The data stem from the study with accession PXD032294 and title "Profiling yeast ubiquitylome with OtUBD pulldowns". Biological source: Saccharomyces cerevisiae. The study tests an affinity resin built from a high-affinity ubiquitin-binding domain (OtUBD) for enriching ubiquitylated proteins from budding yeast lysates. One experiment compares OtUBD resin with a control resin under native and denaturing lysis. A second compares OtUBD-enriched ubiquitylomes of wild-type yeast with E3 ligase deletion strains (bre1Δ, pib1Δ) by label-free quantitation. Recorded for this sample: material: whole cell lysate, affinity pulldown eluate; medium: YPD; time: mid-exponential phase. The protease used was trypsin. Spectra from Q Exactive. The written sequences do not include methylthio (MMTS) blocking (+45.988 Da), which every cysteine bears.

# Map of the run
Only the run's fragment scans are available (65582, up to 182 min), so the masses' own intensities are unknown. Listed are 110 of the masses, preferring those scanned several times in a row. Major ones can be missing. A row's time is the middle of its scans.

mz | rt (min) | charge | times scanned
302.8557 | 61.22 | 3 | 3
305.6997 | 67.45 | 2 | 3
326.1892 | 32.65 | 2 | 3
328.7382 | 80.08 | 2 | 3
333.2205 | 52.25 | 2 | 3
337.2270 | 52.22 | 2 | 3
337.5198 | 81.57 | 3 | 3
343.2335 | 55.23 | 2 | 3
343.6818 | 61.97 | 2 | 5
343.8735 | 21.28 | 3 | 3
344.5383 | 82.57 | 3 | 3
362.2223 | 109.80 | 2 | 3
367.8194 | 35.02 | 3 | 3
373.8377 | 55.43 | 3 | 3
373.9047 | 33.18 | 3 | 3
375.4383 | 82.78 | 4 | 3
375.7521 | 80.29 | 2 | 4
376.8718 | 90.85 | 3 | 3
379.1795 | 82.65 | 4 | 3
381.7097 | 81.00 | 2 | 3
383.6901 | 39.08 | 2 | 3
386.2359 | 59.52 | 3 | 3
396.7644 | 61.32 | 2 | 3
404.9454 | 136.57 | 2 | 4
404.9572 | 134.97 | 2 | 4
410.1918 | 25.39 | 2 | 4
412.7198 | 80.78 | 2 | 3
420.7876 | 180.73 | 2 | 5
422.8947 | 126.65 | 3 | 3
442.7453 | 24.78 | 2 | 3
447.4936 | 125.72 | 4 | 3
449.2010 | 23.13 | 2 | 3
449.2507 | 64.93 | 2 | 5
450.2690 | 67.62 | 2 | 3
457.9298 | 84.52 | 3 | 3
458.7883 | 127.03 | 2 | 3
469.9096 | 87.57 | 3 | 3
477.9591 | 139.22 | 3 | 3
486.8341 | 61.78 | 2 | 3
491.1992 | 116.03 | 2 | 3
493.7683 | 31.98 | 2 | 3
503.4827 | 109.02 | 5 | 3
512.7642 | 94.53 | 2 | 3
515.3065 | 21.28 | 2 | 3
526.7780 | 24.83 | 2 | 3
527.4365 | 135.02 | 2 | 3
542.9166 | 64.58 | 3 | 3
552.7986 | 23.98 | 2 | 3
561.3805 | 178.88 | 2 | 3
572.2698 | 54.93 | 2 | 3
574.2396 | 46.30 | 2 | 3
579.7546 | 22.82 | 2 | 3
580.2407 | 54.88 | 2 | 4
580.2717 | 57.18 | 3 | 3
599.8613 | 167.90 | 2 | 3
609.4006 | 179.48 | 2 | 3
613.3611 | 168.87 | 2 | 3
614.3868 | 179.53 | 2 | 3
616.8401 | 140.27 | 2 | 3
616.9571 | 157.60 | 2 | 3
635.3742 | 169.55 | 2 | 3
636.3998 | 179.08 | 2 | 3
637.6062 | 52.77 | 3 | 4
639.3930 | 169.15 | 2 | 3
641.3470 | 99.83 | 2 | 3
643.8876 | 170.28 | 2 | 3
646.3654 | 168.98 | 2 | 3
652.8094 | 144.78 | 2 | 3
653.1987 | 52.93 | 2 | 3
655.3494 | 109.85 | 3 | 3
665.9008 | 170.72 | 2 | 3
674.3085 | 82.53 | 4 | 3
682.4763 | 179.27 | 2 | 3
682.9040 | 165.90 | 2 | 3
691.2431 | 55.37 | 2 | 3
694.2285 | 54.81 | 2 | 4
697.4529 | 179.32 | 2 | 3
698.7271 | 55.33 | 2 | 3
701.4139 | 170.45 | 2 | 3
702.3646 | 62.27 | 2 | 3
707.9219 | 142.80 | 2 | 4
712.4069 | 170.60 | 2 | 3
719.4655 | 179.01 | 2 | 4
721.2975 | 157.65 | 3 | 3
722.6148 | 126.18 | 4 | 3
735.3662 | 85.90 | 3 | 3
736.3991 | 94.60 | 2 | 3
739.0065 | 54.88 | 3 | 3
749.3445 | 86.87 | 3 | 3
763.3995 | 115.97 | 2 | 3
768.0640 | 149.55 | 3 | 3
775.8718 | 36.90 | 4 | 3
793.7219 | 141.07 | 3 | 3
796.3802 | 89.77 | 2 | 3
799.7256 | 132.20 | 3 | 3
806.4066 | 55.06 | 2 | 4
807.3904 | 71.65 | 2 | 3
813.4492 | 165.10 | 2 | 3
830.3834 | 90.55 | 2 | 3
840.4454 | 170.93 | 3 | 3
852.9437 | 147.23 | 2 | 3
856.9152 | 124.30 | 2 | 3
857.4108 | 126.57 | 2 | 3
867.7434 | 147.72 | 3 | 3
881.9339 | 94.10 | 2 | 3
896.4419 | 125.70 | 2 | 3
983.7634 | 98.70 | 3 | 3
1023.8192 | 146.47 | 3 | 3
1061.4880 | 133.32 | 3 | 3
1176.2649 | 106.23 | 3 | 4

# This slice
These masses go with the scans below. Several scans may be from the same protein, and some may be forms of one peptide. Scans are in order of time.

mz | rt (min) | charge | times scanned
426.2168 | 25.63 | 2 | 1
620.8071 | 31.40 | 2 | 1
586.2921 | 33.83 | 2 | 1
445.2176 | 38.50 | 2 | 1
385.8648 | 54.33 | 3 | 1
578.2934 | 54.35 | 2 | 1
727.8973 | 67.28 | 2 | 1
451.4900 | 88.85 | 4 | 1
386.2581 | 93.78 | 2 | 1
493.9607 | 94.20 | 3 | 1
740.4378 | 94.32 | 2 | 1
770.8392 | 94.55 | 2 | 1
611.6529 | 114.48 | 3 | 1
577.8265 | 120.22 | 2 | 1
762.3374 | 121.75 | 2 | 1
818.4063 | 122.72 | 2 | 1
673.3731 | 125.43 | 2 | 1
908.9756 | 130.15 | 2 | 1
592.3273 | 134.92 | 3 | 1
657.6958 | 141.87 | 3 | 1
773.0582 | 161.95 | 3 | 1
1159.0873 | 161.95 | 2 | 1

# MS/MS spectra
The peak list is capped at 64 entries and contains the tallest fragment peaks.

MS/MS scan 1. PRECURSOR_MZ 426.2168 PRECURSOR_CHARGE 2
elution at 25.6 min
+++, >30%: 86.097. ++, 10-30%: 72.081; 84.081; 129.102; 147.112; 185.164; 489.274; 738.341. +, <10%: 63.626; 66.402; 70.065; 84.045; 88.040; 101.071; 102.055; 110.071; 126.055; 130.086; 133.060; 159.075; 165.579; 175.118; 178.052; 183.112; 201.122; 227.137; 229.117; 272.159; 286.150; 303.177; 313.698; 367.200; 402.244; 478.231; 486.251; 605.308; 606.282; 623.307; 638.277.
Rank 1: LDQQGYK
Conf.: probable
Source protein: ADP-ribose pyrophosphatase (YSA1, Q01976)
Labelled peaks:
84.045  immonium Q-NH3
84.081  immonium K-NH3
86.097  immonium L/I
88.040  immonium D
101.071  immonium Q
129.102  y_1-H2O+
130.086  y_1-NH3+
147.112  y_1+
201.122  a_2+
229.117  b_2+
367.200  y_3+
478.231  y_4-NH3+
606.282  y_5-NH3+
623.307  y_5+
738.341  y_6+

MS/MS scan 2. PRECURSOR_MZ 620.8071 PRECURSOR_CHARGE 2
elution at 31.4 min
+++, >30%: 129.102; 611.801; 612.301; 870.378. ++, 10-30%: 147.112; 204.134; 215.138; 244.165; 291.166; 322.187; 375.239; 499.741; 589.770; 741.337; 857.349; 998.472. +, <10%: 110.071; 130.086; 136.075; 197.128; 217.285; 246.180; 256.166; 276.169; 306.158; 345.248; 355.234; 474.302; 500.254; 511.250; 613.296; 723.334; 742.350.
Rank 1: ELKEETGYSGK
Conf.: secure
Source protein: ADP-ribose pyrophosphatase (YSA1, Q01976)
Labelled peaks:
129.102  y_1-H2O+
130.086  y_1-NH3+
136.075  immonium Y
147.112  y_1+
204.134  y_2+
215.138  a_2+
291.166  y_3+
306.158  b_5-H2O++
499.741  y_9++
511.250  y_5+
611.801  parent-H2O++
612.301  y_6+
723.334  y_7-H2O+
741.337  y_7+
870.378  y_8+
998.472  y_9+

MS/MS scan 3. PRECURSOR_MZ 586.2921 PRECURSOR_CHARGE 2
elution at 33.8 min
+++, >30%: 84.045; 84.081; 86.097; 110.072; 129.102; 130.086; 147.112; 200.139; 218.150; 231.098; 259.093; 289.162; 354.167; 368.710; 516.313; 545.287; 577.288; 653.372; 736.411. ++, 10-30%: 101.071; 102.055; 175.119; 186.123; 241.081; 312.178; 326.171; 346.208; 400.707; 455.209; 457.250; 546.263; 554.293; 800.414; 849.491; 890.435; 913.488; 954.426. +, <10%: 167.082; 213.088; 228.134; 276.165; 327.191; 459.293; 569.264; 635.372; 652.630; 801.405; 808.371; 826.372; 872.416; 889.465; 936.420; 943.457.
Rank 1: EEIM[+15.9949]HGLQAK
Conf.: secure
Source protein: 26S proteasome regulatory subunit RPN5 (RPN5, Q12250)
Labelled peaks:
84.045  immonium E-H2O
84.081  immonium K-NH3
86.097  immonium L/I
101.071  immonium Q
102.055  a_1+
110.072  immonium H
129.102  y_1-H2O+
130.086  y_1-NH3+
147.112  y_1+
200.139  y_2-H2O+
218.150  y_2+
231.098  a_2+
241.081  b_2-H2O+
259.093  b_2+
327.191  y_6++
346.208  y_3+
354.167  b_3-H2O+
368.710  y_7-CH4SO++
400.707  y_7++
455.209  b_4-CH4SO+
457.250  y_8++
459.293  y_4+
516.313  y_5+
554.293  parent-CH4SO++
577.288  parent-H2O++
653.372  y_6+
736.411  y_7-CH4SO+
800.414  y_7+
808.371  b_7-H2O+
826.372  b_7+
849.491  y_8-CH4SO+
890.435  b_8-CH4SO+
913.488  y_8+
936.420  b_8-H2O+
954.426  b_8+

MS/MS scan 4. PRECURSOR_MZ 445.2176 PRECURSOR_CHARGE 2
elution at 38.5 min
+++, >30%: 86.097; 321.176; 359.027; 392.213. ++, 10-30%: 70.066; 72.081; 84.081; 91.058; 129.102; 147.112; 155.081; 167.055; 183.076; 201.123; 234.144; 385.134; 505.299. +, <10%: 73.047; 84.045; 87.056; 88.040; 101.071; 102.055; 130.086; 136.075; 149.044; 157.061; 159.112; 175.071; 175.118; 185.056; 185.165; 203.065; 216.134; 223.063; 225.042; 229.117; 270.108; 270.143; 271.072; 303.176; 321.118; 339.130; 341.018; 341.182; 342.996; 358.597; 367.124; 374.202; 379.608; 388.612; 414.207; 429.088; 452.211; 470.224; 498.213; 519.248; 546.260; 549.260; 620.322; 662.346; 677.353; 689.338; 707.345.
Rank 1: [-17.0265]-QASDLASSK
Conf.: secure
Source protein: 26S proteasome regulatory subunit RPN5 (RPN5, Q12250)
Labelled peaks:
84.045  a_1+
84.081  immonium K-NH3
86.097  immonium L/I
88.040  immonium D
101.071  immonium Q
129.102  y_1-H2O+
130.086  y_1-NH3+
147.112  y_1+
155.081  a_2+
183.076  b_2+
216.134  y_2-H2O+
234.144  y_2+
270.108  b_3+
321.176  y_3+
367.124  b_4-H2O+
374.202  y_4-H2O+
385.134  b_4+
392.213  y_4+
470.224  a_5+
498.213  b_5+
505.299  y_5+
620.322  y_6+
689.338  y_7-H2O+

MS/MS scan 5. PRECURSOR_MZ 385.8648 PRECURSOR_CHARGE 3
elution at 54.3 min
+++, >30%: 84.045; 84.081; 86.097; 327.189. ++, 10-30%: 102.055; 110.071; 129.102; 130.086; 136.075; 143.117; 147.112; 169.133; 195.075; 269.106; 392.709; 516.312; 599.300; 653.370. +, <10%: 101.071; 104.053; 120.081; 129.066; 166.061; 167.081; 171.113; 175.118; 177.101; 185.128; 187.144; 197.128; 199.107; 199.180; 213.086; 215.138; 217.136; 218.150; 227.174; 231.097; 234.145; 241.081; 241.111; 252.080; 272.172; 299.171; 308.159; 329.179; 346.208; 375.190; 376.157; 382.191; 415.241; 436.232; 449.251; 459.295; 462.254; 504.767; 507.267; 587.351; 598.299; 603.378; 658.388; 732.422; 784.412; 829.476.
Relative to scan 3, this peptide measures about 16.00 Da lighter. The peaks in common include that scan's y_1+, y_2+, y_3+, y_4+, y_5+, y_6+ and y_6++. Moved by the same mass, divided by the ion's charge: scan 3's y_7+ to 784.412, y_7++ to 392.709, y_8++ to 449.251.
Rank 1: EEIMHGLQAK
Conf.: secure
Source protein: 26S proteasome regulatory subunit RPN5 (RPN5, Q12250)
Labelled peaks:
84.045  immonium E-H2O
84.081  immonium K-NH3
86.097  immonium L/I
101.071  immonium Q
102.055  a_1+
104.053  immonium M
110.071  immonium H
129.102  y_1-H2O+
130.086  y_1-NH3+
143.117  int(GL-CO)
147.112  y_1+
171.113  int(GL)
218.150  y_2+
231.097  a_2+
241.081  b_2-H2O+
241.111  int(MH-CO)
269.106  int(MH)
299.171  int(GLQ)
327.189  y_6++
329.179  y_3-NH3+
346.208  y_3+
382.191  int(IMH)
392.709  y_7++
436.232  int(HGLQ)
449.251  y_8++
459.295  y_4+
504.767  y_9-H2O++
516.312  y_5+
653.370  y_6+
784.412  y_7+

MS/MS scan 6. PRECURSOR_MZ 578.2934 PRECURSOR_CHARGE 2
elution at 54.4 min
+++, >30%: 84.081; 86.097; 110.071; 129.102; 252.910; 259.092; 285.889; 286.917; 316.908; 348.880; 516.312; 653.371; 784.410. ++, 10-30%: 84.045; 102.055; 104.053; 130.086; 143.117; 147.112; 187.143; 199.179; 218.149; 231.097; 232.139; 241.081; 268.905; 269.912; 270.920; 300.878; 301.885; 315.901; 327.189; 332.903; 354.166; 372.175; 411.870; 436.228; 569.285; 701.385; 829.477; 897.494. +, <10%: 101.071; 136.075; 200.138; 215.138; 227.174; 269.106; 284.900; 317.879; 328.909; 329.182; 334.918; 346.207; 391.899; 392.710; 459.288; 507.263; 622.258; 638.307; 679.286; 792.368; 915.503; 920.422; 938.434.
The same neutral mass as scan 5, at another charge and at about the same time. Shared peaks include scan 5's y_2+, y_3+, y_4+, y_5+, y_6+, y_6++, y_7+ and y_7++.
Rank 1: EEIMHGLQAK
Conf.: secure
Source protein: 26S proteasome regulatory subunit RPN5 (RPN5, Q12250)
Labelled peaks:
84.045  immonium E-H2O
84.081  immonium K-NH3
86.097  immonium L/I
101.071  immonium Q
102.055  a_1+
104.053  immonium M
110.071  immonium H
129.102  y_1-H2O+
130.086  y_1-NH3+
147.112  y_1+
200.138  y_2-H2O+
218.149  y_2+
231.097  a_2+
241.081  b_2-H2O+
259.092  b_2+
269.106  int(MH)
327.189  y_6++
329.182  y_3-NH3+
346.207  y_3+
354.166  b_3-H2O+
372.175  b_3+
392.710  y_7++
436.228  int(HGLQ)
459.288  y_4+
516.312  y_5+
569.285  parent-H2O++
622.258  b_5-H2O+
653.371  y_6+
679.286  b_6-H2O+
784.410  y_7+
792.368  b_7-H2O+
897.494  y_8+
920.422  b_8-H2O+
938.434  b_8+

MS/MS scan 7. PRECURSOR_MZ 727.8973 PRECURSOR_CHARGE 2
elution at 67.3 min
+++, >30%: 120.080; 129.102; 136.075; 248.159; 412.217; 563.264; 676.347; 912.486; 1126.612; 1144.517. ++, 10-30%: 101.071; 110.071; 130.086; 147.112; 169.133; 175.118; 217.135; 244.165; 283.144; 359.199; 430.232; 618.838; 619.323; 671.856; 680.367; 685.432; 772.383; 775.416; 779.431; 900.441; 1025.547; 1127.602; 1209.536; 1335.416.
Rank 1: ISQTLHVIGEETK
Conf.: secure
Source protein: Pre-tRNA-processing protein PTA1 (PTA1, Q01329)
Labelled peaks:
101.071  immonium Q
110.071  immonium H
129.102  y_1-H2O+
130.086  y_1-NH3+
147.112  y_1+
248.159  y_2+
412.217  b_4-H2O+
430.232  b_4+
563.264  y_5+
618.838  y_11-H2O++
619.323  y_11-NH3++
676.347  y_6+
680.367  b_6+
775.416  y_7+
779.431  b_7+
912.486  y_8+
1025.547  y_9+
1126.612  y_10+

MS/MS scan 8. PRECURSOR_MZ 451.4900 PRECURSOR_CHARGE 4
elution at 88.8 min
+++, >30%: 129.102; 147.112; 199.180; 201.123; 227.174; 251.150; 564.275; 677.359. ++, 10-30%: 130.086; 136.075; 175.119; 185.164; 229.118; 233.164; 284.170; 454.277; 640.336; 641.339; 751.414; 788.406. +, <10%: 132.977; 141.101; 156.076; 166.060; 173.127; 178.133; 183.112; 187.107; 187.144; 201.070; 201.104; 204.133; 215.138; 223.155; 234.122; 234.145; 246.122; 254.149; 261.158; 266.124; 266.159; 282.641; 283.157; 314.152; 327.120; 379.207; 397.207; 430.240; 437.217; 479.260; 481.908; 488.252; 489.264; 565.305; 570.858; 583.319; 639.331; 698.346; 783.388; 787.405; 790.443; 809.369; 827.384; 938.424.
Rank 1: DLLHQLKQEDEGLHK
Conf.: secure
Source protein: Pre-tRNA-processing protein PTA1 (PTA1, Q01329)
Labelled peaks:
129.102  y_1-H2O+
130.086  y_1-NH3+
147.112  y_1+
201.123  a_2+
229.118  b_2+
266.159  y_2-H2O+
283.157  y_5-H2O++
284.170  y_2+
379.207  int(LHQ)
454.277  y_4+
479.260  b_4+
565.305  y_5-H2O+
583.319  y_5+
698.346  y_6+
827.384  y_7+
938.424  y_8-NH3+

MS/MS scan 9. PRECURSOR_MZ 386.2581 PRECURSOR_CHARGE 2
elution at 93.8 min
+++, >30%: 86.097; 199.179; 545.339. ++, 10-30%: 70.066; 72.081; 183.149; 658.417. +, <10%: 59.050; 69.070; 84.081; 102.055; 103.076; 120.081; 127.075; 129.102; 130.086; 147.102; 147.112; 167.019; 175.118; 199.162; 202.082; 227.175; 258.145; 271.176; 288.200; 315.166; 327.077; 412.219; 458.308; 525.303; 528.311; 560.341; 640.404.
Rank 1: ILSGLLR
Conf.: probable
Source protein: Pre-tRNA-processing protein PTA1 (PTA1, Q01329)
Labelled peaks:
86.097  immonium L/I
175.118  y_1+
199.179  a_2+
227.175  b_2+
258.145  int(LSG)
271.176  y_2-NH3+
288.200  y_2+
458.308  y_4+
528.311  y_5-NH3+
545.339  y_5+
658.417  y_6+

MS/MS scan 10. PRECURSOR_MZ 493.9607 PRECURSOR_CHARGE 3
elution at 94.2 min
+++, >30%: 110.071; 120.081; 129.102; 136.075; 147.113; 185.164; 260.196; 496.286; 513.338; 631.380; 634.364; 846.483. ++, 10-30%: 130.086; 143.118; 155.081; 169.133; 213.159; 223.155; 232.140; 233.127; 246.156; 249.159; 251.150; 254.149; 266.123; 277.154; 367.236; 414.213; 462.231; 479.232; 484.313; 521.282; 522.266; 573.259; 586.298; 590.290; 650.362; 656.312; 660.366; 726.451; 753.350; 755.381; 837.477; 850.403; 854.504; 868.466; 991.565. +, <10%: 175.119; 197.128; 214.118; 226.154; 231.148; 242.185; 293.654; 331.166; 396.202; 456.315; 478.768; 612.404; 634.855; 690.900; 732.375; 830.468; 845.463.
Rank 1: VLYIHQNVPGVLK
Conf.: secure
Source protein: D-3-phosphoglycerate dehydrogenase 1 (SER3, P40054)
Labelled peaks:
110.071  immonium H
129.102  y_1-H2O+
130.086  y_1-NH3+
136.075  immonium Y
147.113  y_1+
155.081  int(PG)
169.133  int(VP-CO)
185.164  a_2+
197.128  int(VP)
213.159  b_2+
214.118  int(NV)
223.155  int(IH-CO)
242.185  y_2-H2O+
249.159  int(LY-CO)
251.150  int(IH)
254.149  int(VPG)
260.196  y_2+
266.123  int(HQ)
277.154  int(LY)
367.236  int(PGVL)
414.213  int(YIH)
479.232  int(HQNV)
496.286  y_9++
513.338  y_5+
612.404  y_6+
634.364  y_11++
690.900  y_12++
726.451  y_7+
837.477  y_8-NH3+
854.504  y_8+
868.466  b_7+
991.565  y_9+

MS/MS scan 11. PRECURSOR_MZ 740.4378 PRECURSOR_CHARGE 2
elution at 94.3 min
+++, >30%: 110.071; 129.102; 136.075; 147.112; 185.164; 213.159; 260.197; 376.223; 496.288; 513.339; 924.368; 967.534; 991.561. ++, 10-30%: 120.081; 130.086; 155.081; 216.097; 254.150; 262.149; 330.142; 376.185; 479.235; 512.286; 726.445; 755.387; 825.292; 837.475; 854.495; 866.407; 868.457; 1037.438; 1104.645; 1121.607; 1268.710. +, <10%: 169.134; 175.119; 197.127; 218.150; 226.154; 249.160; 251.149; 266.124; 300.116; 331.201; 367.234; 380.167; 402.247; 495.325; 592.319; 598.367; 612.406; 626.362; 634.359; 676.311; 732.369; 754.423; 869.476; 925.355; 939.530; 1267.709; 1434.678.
The same neutral mass as scan 10, in a different charge state and at about the same time. The peaks in common include scan 10's y_2+, y_5+, y_6+, y_7+, y_8+, y_9+, y_9++ and y_11++.
Rank 1: VLYIHQNVPGVLK
Conf.: secure
Source protein: D-3-phosphoglycerate dehydrogenase 1 (SER3, P40054)
Labelled peaks:
110.071  immonium H
129.102  y_1-H2O+
130.086  y_1-NH3+
136.075  immonium Y
147.112  y_1+
155.081  int(PG)
169.134  int(VP-CO)
185.164  a_2+
197.127  int(VP)
213.159  b_2+
251.149  int(IH)
254.150  int(VPG)
260.197  y_2+
266.124  int(HQ)
367.234  int(PGVL)
376.223  b_3+
380.167  int(HQN)
479.235  int(HQNV)
496.288  y_9++
513.339  y_5+
598.367  a_5+
612.406  y_6+
626.362  b_5+
634.359  y_11++
726.445  y_7+
754.423  b_6+
837.475  y_8-NH3+
854.495  y_8+
868.457  b_7+
967.534  b_8+
991.561  y_9+
1104.645  y_10+
1121.607  b_10+
1267.709  y_11+

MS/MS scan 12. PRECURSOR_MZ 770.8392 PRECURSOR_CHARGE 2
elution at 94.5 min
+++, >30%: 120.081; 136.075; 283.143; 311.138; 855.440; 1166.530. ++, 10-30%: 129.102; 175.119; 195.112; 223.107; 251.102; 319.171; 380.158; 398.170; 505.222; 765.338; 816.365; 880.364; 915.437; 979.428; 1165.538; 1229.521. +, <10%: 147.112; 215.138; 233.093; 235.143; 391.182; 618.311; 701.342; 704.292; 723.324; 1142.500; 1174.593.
Rank 1: FYSYVDM[+15.9949]LNDEK as its M+1 isotope
Conf.: secure
Source protein: Protein MLF3 (MLF3, P32047)
Labelled peaks:
120.081  immonium F
129.102  y_1-H2O+
136.075  immonium Y
147.112  y_1+
223.107  int(YS-CO)
251.102  int(YS)
283.143  a_2+
311.138  b_2+
380.158  b_3-H2O+
391.182  y_3+
398.170  b_3+
505.222  y_4+
618.311  y_5+
701.342  y_6-CH4SO+
765.338  y_6+
816.365  y_7-CH4SO+
880.364  y_7+
915.437  y_8-CH4SO+
979.428  y_8+
1142.500  y_9+
1229.521  y_10+

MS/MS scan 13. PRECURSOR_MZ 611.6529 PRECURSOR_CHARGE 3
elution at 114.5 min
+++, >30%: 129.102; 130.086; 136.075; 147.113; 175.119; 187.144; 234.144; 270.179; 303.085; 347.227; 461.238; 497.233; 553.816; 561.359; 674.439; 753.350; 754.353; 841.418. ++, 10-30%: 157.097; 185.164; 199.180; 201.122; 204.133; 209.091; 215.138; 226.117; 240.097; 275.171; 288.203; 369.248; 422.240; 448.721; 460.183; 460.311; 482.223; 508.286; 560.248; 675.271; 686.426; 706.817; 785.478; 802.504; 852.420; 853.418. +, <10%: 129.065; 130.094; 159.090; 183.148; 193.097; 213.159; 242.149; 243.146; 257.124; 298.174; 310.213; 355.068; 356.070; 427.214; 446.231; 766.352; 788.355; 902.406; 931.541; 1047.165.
Rank 1: NKW[+15.9949]DDLNEQLTLLSK
Conf.: favoured
Source protein: 26S proteasome regulatory subunit RPN5 (RPN5, Q12250), if the peptide is right
Labelled peaks:
129.102  y_1-H2O+
130.086  y_1-NH3+
147.113  y_1+
159.090  immonium W
226.117  b_2-NH3+
234.144  y_2+
243.146  b_2+
347.227  y_3+
427.214  b_3-H2O+
460.311  y_4+
560.248  b_4+
561.359  y_5+
674.439  y_6+
675.271  b_5+
785.478  y_7-NH3+
788.355  b_6+
802.504  y_7+
902.406  b_7+
931.541  y_8+

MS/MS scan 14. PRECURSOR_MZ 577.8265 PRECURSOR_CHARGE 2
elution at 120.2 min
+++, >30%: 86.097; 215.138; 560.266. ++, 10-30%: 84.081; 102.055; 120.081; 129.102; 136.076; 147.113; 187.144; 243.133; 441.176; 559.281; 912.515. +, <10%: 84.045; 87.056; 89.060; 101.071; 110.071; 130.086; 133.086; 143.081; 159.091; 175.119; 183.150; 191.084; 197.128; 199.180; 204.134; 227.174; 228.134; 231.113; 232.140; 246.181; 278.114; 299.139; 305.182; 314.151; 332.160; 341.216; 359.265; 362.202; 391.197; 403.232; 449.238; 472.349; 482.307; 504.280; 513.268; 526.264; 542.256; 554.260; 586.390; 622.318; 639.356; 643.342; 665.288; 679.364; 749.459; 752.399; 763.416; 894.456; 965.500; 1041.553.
Rank 1: LEYYNLLVK
Conf.: secure
Source protein: 26S proteasome regulatory subunit RPN5 (RPN5, Q12250)
Labelled peaks:
84.045  immonium E-H2O
84.081  immonium K-NH3
86.097  immonium L/I
87.056  immonium N
102.055  immonium E
129.102  y_1-H2O+
130.086  y_1-NH3+
136.076  immonium Y
147.113  y_1+
199.180  int(LL-CO)
215.138  a_2+
227.174  int(LL)
228.134  int(NL)
243.133  b_2+
246.181  y_2+
278.114  int(YN)
341.216  int(NLL)
359.265  y_3+
391.197  int(YNL)
441.176  int(YYN)
472.349  y_4+
504.280  int(YNLL)
554.260  int(YYNL)
586.390  y_5+
665.288  b_5-H2O+
749.459  y_6+
912.515  y_7+
1041.553  y_8+

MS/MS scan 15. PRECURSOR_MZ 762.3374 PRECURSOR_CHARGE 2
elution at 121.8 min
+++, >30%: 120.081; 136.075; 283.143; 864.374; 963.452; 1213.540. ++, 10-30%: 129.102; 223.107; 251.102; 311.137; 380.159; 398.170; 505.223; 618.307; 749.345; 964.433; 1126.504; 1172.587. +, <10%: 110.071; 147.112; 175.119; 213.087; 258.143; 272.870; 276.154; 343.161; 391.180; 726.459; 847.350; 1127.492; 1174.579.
Rank 1: FYSYVDMLNDEK
Conf.: secure
Source protein: Protein MLF3 (MLF3, P32047)
Labelled peaks:
120.081  immonium F
129.102  y_1-H2O+
136.075  immonium Y
147.112  y_1+
223.107  int(YS-CO)
251.102  int(YS)
258.143  y_2-H2O+
276.154  y_2+
283.143  a_2+
311.137  b_2+
343.161  int(LND)
380.159  b_3-H2O+
391.180  y_3+
398.170  b_3+
505.223  y_4+
618.307  y_5+
749.345  y_6+
847.350  y_7-NH3+
864.374  y_7+
963.452  y_8+
1126.504  y_9+
1213.540  y_10+

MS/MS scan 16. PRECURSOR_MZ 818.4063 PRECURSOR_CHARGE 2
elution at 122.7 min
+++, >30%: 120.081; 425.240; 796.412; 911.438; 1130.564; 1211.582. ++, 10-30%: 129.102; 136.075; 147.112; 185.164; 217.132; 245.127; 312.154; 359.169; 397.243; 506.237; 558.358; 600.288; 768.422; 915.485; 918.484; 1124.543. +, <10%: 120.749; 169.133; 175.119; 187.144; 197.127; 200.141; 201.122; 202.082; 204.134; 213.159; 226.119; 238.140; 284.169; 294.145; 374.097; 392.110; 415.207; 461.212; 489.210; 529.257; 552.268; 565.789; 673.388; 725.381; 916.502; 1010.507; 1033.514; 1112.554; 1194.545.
Rank 1: [-17.0265]-QSILSNVDPVANMHK
Conf.: probable
Source protein: Protein MLF3 (MLF3, P32047)
Labelled peaks:
129.102  y_1-H2O+
147.112  y_1+
169.133  int(PV-CO)
197.127  int(PV)
201.122  int(SI)
202.082  int(SN)
284.169  y_2+
294.145  b_3-H2O+
312.154  b_3+
397.243  a_4+
415.207  y_3+
425.240  b_4+
529.257  y_4+
600.288  y_5+
725.381  b_7+
796.412  y_7+
911.438  y_8+
1010.507  y_9+
1124.543  y_10+
1194.545  y_11-NH3+
1211.582  y_11+

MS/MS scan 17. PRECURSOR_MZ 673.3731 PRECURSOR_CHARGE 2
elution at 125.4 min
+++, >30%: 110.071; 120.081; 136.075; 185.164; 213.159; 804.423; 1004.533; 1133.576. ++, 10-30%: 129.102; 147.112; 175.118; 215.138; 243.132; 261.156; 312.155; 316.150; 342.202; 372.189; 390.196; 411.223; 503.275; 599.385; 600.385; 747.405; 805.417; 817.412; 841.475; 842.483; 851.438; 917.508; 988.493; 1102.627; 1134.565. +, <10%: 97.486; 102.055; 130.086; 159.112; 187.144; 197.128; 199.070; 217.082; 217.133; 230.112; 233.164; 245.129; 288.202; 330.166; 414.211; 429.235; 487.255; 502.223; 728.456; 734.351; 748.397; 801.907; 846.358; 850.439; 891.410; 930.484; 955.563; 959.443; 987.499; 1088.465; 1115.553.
Rank 1: VLESLGPFLENK
Conf.: secure
Source protein: Pre-tRNA-processing protein PTA1 (PTA1, Q01329)
Labelled peaks:
102.055  immonium E
120.081  immonium F
129.102  y_1-H2O+
130.086  y_1-NH3+
147.112  y_1+
185.164  a_2+
199.070  int(ES-H2O)
213.159  b_2+
215.138  int(LE-CO)
217.082  int(ES)
217.133  int(PF-CO)
243.132  int(LE)
245.129  int(PF)
261.156  y_2+
312.155  int(LES-H2O)
330.166  int(LES)
342.202  b_3+
372.189  y_3-H2O+
390.196  y_3+
411.223  b_4-H2O+
429.235  b_4+
487.255  int(PFLE)
503.275  y_4+
747.405  y_6+
804.423  y_7+
917.508  y_8+
987.499  y_9-NH3+
1004.533  y_9+
1115.553  y_10-H2O+
1133.576  y_10+

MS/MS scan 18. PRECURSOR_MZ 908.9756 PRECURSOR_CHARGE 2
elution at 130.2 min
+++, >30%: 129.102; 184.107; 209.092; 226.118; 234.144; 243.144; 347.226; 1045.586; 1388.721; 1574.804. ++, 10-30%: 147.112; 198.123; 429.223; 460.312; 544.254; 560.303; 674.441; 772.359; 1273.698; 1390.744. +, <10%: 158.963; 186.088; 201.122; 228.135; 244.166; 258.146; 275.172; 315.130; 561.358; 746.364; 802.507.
Rank 1: NKWDDLNEQLTLLSK
Conf.: secure
Source protein: 26S proteasome regulatory subunit RPN5 (RPN5, Q12250)
Labelled peaks:
129.102  y_1-H2O+
147.112  y_1+
201.122  int(LS)
226.118  b_2-NH3+
228.135  int(LN)
234.144  y_2+
243.144  b_2+
347.226  y_3+
429.223  b_3+
460.312  y_4+
544.254  b_4+
561.358  y_5+
674.441  y_6+
772.359  b_6+
802.507  y_7+
1045.586  y_9+
1273.698  y_11+
1388.721  y_12+
1574.804  y_13+

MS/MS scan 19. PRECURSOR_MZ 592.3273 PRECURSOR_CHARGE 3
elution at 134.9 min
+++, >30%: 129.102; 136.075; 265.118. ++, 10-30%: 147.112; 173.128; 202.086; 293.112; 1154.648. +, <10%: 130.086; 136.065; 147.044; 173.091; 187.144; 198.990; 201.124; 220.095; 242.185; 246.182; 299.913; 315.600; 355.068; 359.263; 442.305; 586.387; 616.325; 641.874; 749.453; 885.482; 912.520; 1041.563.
Relative to scan 14, this peptide measures about 620.32 Da heavier. Recurring here: scan 14's y_1+, y_2+, y_3+, y_5+, y_6+, y_7+ and y_8+.
Rank 1: YESLKLEYYNLLVK
Conf.: secure
Source protein: 26S proteasome regulatory subunit RPN5 (RPN5, Q12250)
Labelled peaks:
129.102  y_1-H2O+
130.086  y_1-NH3+
136.075  immonium Y
147.112  y_1+
173.128  int(SL-CO)
201.124  int(SL)
242.185  int(LK)
246.182  y_2+
265.118  a_2+
293.112  b_2+
359.263  y_3+
442.305  int(SLKL)
586.387  y_5+
641.874  y_10++
749.453  y_6+
912.520  y_7+
1041.563  y_8+
1154.648  y_9+

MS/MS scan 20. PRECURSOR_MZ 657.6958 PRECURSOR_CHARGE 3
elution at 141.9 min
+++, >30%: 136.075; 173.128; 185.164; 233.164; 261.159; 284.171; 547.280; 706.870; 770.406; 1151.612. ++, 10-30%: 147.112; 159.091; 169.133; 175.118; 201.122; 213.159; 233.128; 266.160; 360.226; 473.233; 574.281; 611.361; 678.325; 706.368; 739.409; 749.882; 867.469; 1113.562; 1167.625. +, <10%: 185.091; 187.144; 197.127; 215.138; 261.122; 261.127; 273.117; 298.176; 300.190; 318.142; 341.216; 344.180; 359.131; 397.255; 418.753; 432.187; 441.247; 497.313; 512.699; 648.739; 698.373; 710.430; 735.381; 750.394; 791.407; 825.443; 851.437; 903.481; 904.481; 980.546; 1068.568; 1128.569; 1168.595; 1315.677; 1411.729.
Rank 1: FLVLSPYGNLQNDLIHK
Conf.: secure
Source protein: 26S proteasome regulatory subunit RPN5 (RPN5, Q12250)
Labelled peaks:
136.075  immonium Y
147.112  y_1+
173.128  int(LS-CO)
185.091  int(SP)
185.164  int(LV-CO)
201.122  int(LS)
213.159  int(LV)
233.128  int(PY-CO)
233.164  a_2+
261.122  int(PY)
261.159  b_2+
266.160  y_2-H2O+
284.171  y_2+
298.176  int(LSP)
300.190  int(VLS)
318.142  int(PYG)
360.226  b_3+
397.255  y_3+
432.187  int(PYGN)
706.368  y_12++
706.870  y_12++ M+1
739.409  y_6+
749.882  y_13++
867.469  y_7+
904.481  b_16-NH3++
980.546  y_8+
1151.612  y_10+
1411.729  y_12+

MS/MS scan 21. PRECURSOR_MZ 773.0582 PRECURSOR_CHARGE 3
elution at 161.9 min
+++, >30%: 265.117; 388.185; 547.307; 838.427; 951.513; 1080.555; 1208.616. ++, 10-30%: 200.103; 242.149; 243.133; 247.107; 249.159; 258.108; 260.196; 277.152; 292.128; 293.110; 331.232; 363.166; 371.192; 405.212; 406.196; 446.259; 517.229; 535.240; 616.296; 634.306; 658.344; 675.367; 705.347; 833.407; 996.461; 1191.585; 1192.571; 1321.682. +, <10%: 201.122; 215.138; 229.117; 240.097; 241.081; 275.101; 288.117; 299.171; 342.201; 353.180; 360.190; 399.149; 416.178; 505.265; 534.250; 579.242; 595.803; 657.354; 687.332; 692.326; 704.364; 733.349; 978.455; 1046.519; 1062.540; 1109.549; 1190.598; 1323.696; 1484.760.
Rank 1: EYLEVAQYLQEIYQTDAIK
Conf.: secure
Source protein: 26S proteasome regulatory subunit RPN5 (RPN5, Q12250)
Labelled peaks:
200.103  int(AQ)
201.122  int(EV-CO)
215.138  int(LE-CO)
229.117  int(EV)
240.097  int(QE-H2O)
242.149  int(LQ)
243.133  int(LE)
249.159  int(YL-CO)
258.108  int(QE)
260.196  y_2+
265.117  a_2+
275.101  b_2-H2O+
277.152  int(YL)
288.117  int(TDA)
292.128  int(QY)
293.110  b_2+
299.171  int(VAQ)
331.232  y_3+
342.201  int(LEV)
353.180  int(LQE-H2O)
363.166  int(AQY)
371.192  int(LQE)
388.185  b_3-H2O+
405.212  int(QYL)
406.196  b_3+
416.178  int(QTDA)
446.259  y_4+
505.265  int(YLEV)
517.229  b_4-H2O+
534.250  int(YLQE)
535.240  b_4+
547.307  y_5+
595.803  y_10-H2O++
616.296  b_5-H2O+
634.306  b_5+
657.354  y_6-H2O+
658.344  y_6-NH3+
675.367  y_6+
687.332  b_6-H2O+
705.347  b_6+
833.407  b_7+
838.427  y_7+
951.513  y_8+
978.455  b_8-H2O+
996.461  b_8+
1062.540  y_9-H2O+
1080.555  y_9+
1109.549  b_9+
1190.598  y_10-H2O+
1191.585  y_10-NH3+
1208.616  y_10+
1321.682  y_11+
1484.760  y_12+

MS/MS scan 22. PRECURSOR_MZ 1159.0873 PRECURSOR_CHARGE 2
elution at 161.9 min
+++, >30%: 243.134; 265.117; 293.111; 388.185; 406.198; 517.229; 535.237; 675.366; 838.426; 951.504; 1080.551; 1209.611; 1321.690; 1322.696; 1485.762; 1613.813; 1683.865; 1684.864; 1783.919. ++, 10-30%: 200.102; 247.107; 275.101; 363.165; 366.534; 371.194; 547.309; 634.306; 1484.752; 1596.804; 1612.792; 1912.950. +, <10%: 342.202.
The same neutral mass as scan 21, at another charge and at about the same time. The peaks in common include that scan's b_5+, y_5+, y_6+, y_7+, y_8+, y_9+, y_11+ and y_12+.
Rank 1: EYLEVAQYLQEIYQTDAIK
Conf.: secure
Source protein: 26S proteasome regulatory subunit RPN5 (RPN5, Q12250)
Labelled peaks:
200.102  int(AQ)
243.134  int(LE)
265.117  a_2+
275.101  b_2-H2O+
293.111  b_2+
342.202  int(LEV)
363.165  int(AQY)
388.185  b_3-H2O+
406.198  b_3+
517.229  b_4-H2O+
535.237  b_4+
547.309  y_5+
634.306  b_5+
675.366  y_6+
838.426  y_7+
951.504  y_8+
1080.551  y_9+
1321.690  y_11+
1322.696  y_11+ M+1
1484.752  y_12+
1612.792  y_13+
1683.865  y_14+

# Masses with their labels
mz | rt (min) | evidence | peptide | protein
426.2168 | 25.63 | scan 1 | LDQQGYK | YSA1
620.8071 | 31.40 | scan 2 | ELKEETGYSGK | YSA1
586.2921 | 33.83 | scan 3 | EEIM[+15.9949]HGLQAK | RPN5
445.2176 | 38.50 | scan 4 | [-17.0265]-QASDLASSK | RPN5
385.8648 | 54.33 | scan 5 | EEIMHGLQAK | RPN5
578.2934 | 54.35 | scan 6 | EEIMHGLQAK | RPN5
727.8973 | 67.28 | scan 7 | ISQTLHVIGEETK | PTA1
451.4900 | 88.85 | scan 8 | DLLHQLKQEDEGLHK | PTA1
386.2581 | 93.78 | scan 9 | ILSGLLR | PTA1
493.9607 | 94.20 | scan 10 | VLYIHQNVPGVLK | SER3
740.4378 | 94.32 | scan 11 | VLYIHQNVPGVLK | SER3
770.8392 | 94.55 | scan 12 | FYSYVDM[+15.9949]LNDEK as its M+1 isotope | MLF3
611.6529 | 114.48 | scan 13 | NKW[+15.9949]DDLNEQLTLLSK (uncertain) | RPN5, if the peptide is right
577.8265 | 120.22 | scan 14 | LEYYNLLVK | RPN5
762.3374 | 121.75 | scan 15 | FYSYVDMLNDEK | MLF3
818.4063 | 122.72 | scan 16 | [-17.0265]-QSILSNVDPVANMHK | MLF3
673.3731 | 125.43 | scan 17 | VLESLGPFLENK | PTA1
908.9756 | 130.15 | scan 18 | NKWDDLNEQLTLLSK | RPN5
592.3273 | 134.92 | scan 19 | YESLKLEYYNLLVK | RPN5
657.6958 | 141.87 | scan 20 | FLVLSPYGNLQNDLIHK | RPN5
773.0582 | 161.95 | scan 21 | EYLEVAQYLQEIYQTDAIK | RPN5
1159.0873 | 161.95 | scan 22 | EYLEVAQYLQEIYQTDAIK | RPN5

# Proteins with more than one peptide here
- Scans 1 and 2: 2 peptides of ADP-ribose pyrophosphatase (YSA1, Q01976). These scans cover residues 131-141 and 204-210 of its 231 residues.
- Scans 3, 4, 5, 6, 14, 18, 19, 20, 21 and 22: 7 peptides of 26S proteasome regulatory subunit RPN5 (RPN5, Q12250). These scans cover residues 48-56, 70-84, 213-226, 233-251, 267-283 and 436-445 of its 445 residues. Scan 13 may belong here too.
- Scans 7, 8, 9 and 17: 4 peptides of Pre-tRNA-processing protein PTA1 (PTA1, Q01329). These scans cover residues 253-259, 319-331, 694-705 and 761-775 of its 785 residues.
- Scans 12, 15 and 16: 2 peptides of Protein MLF3 (MLF3, P32047). These scans cover residues 226-237 and 328-342 of its 452 residues.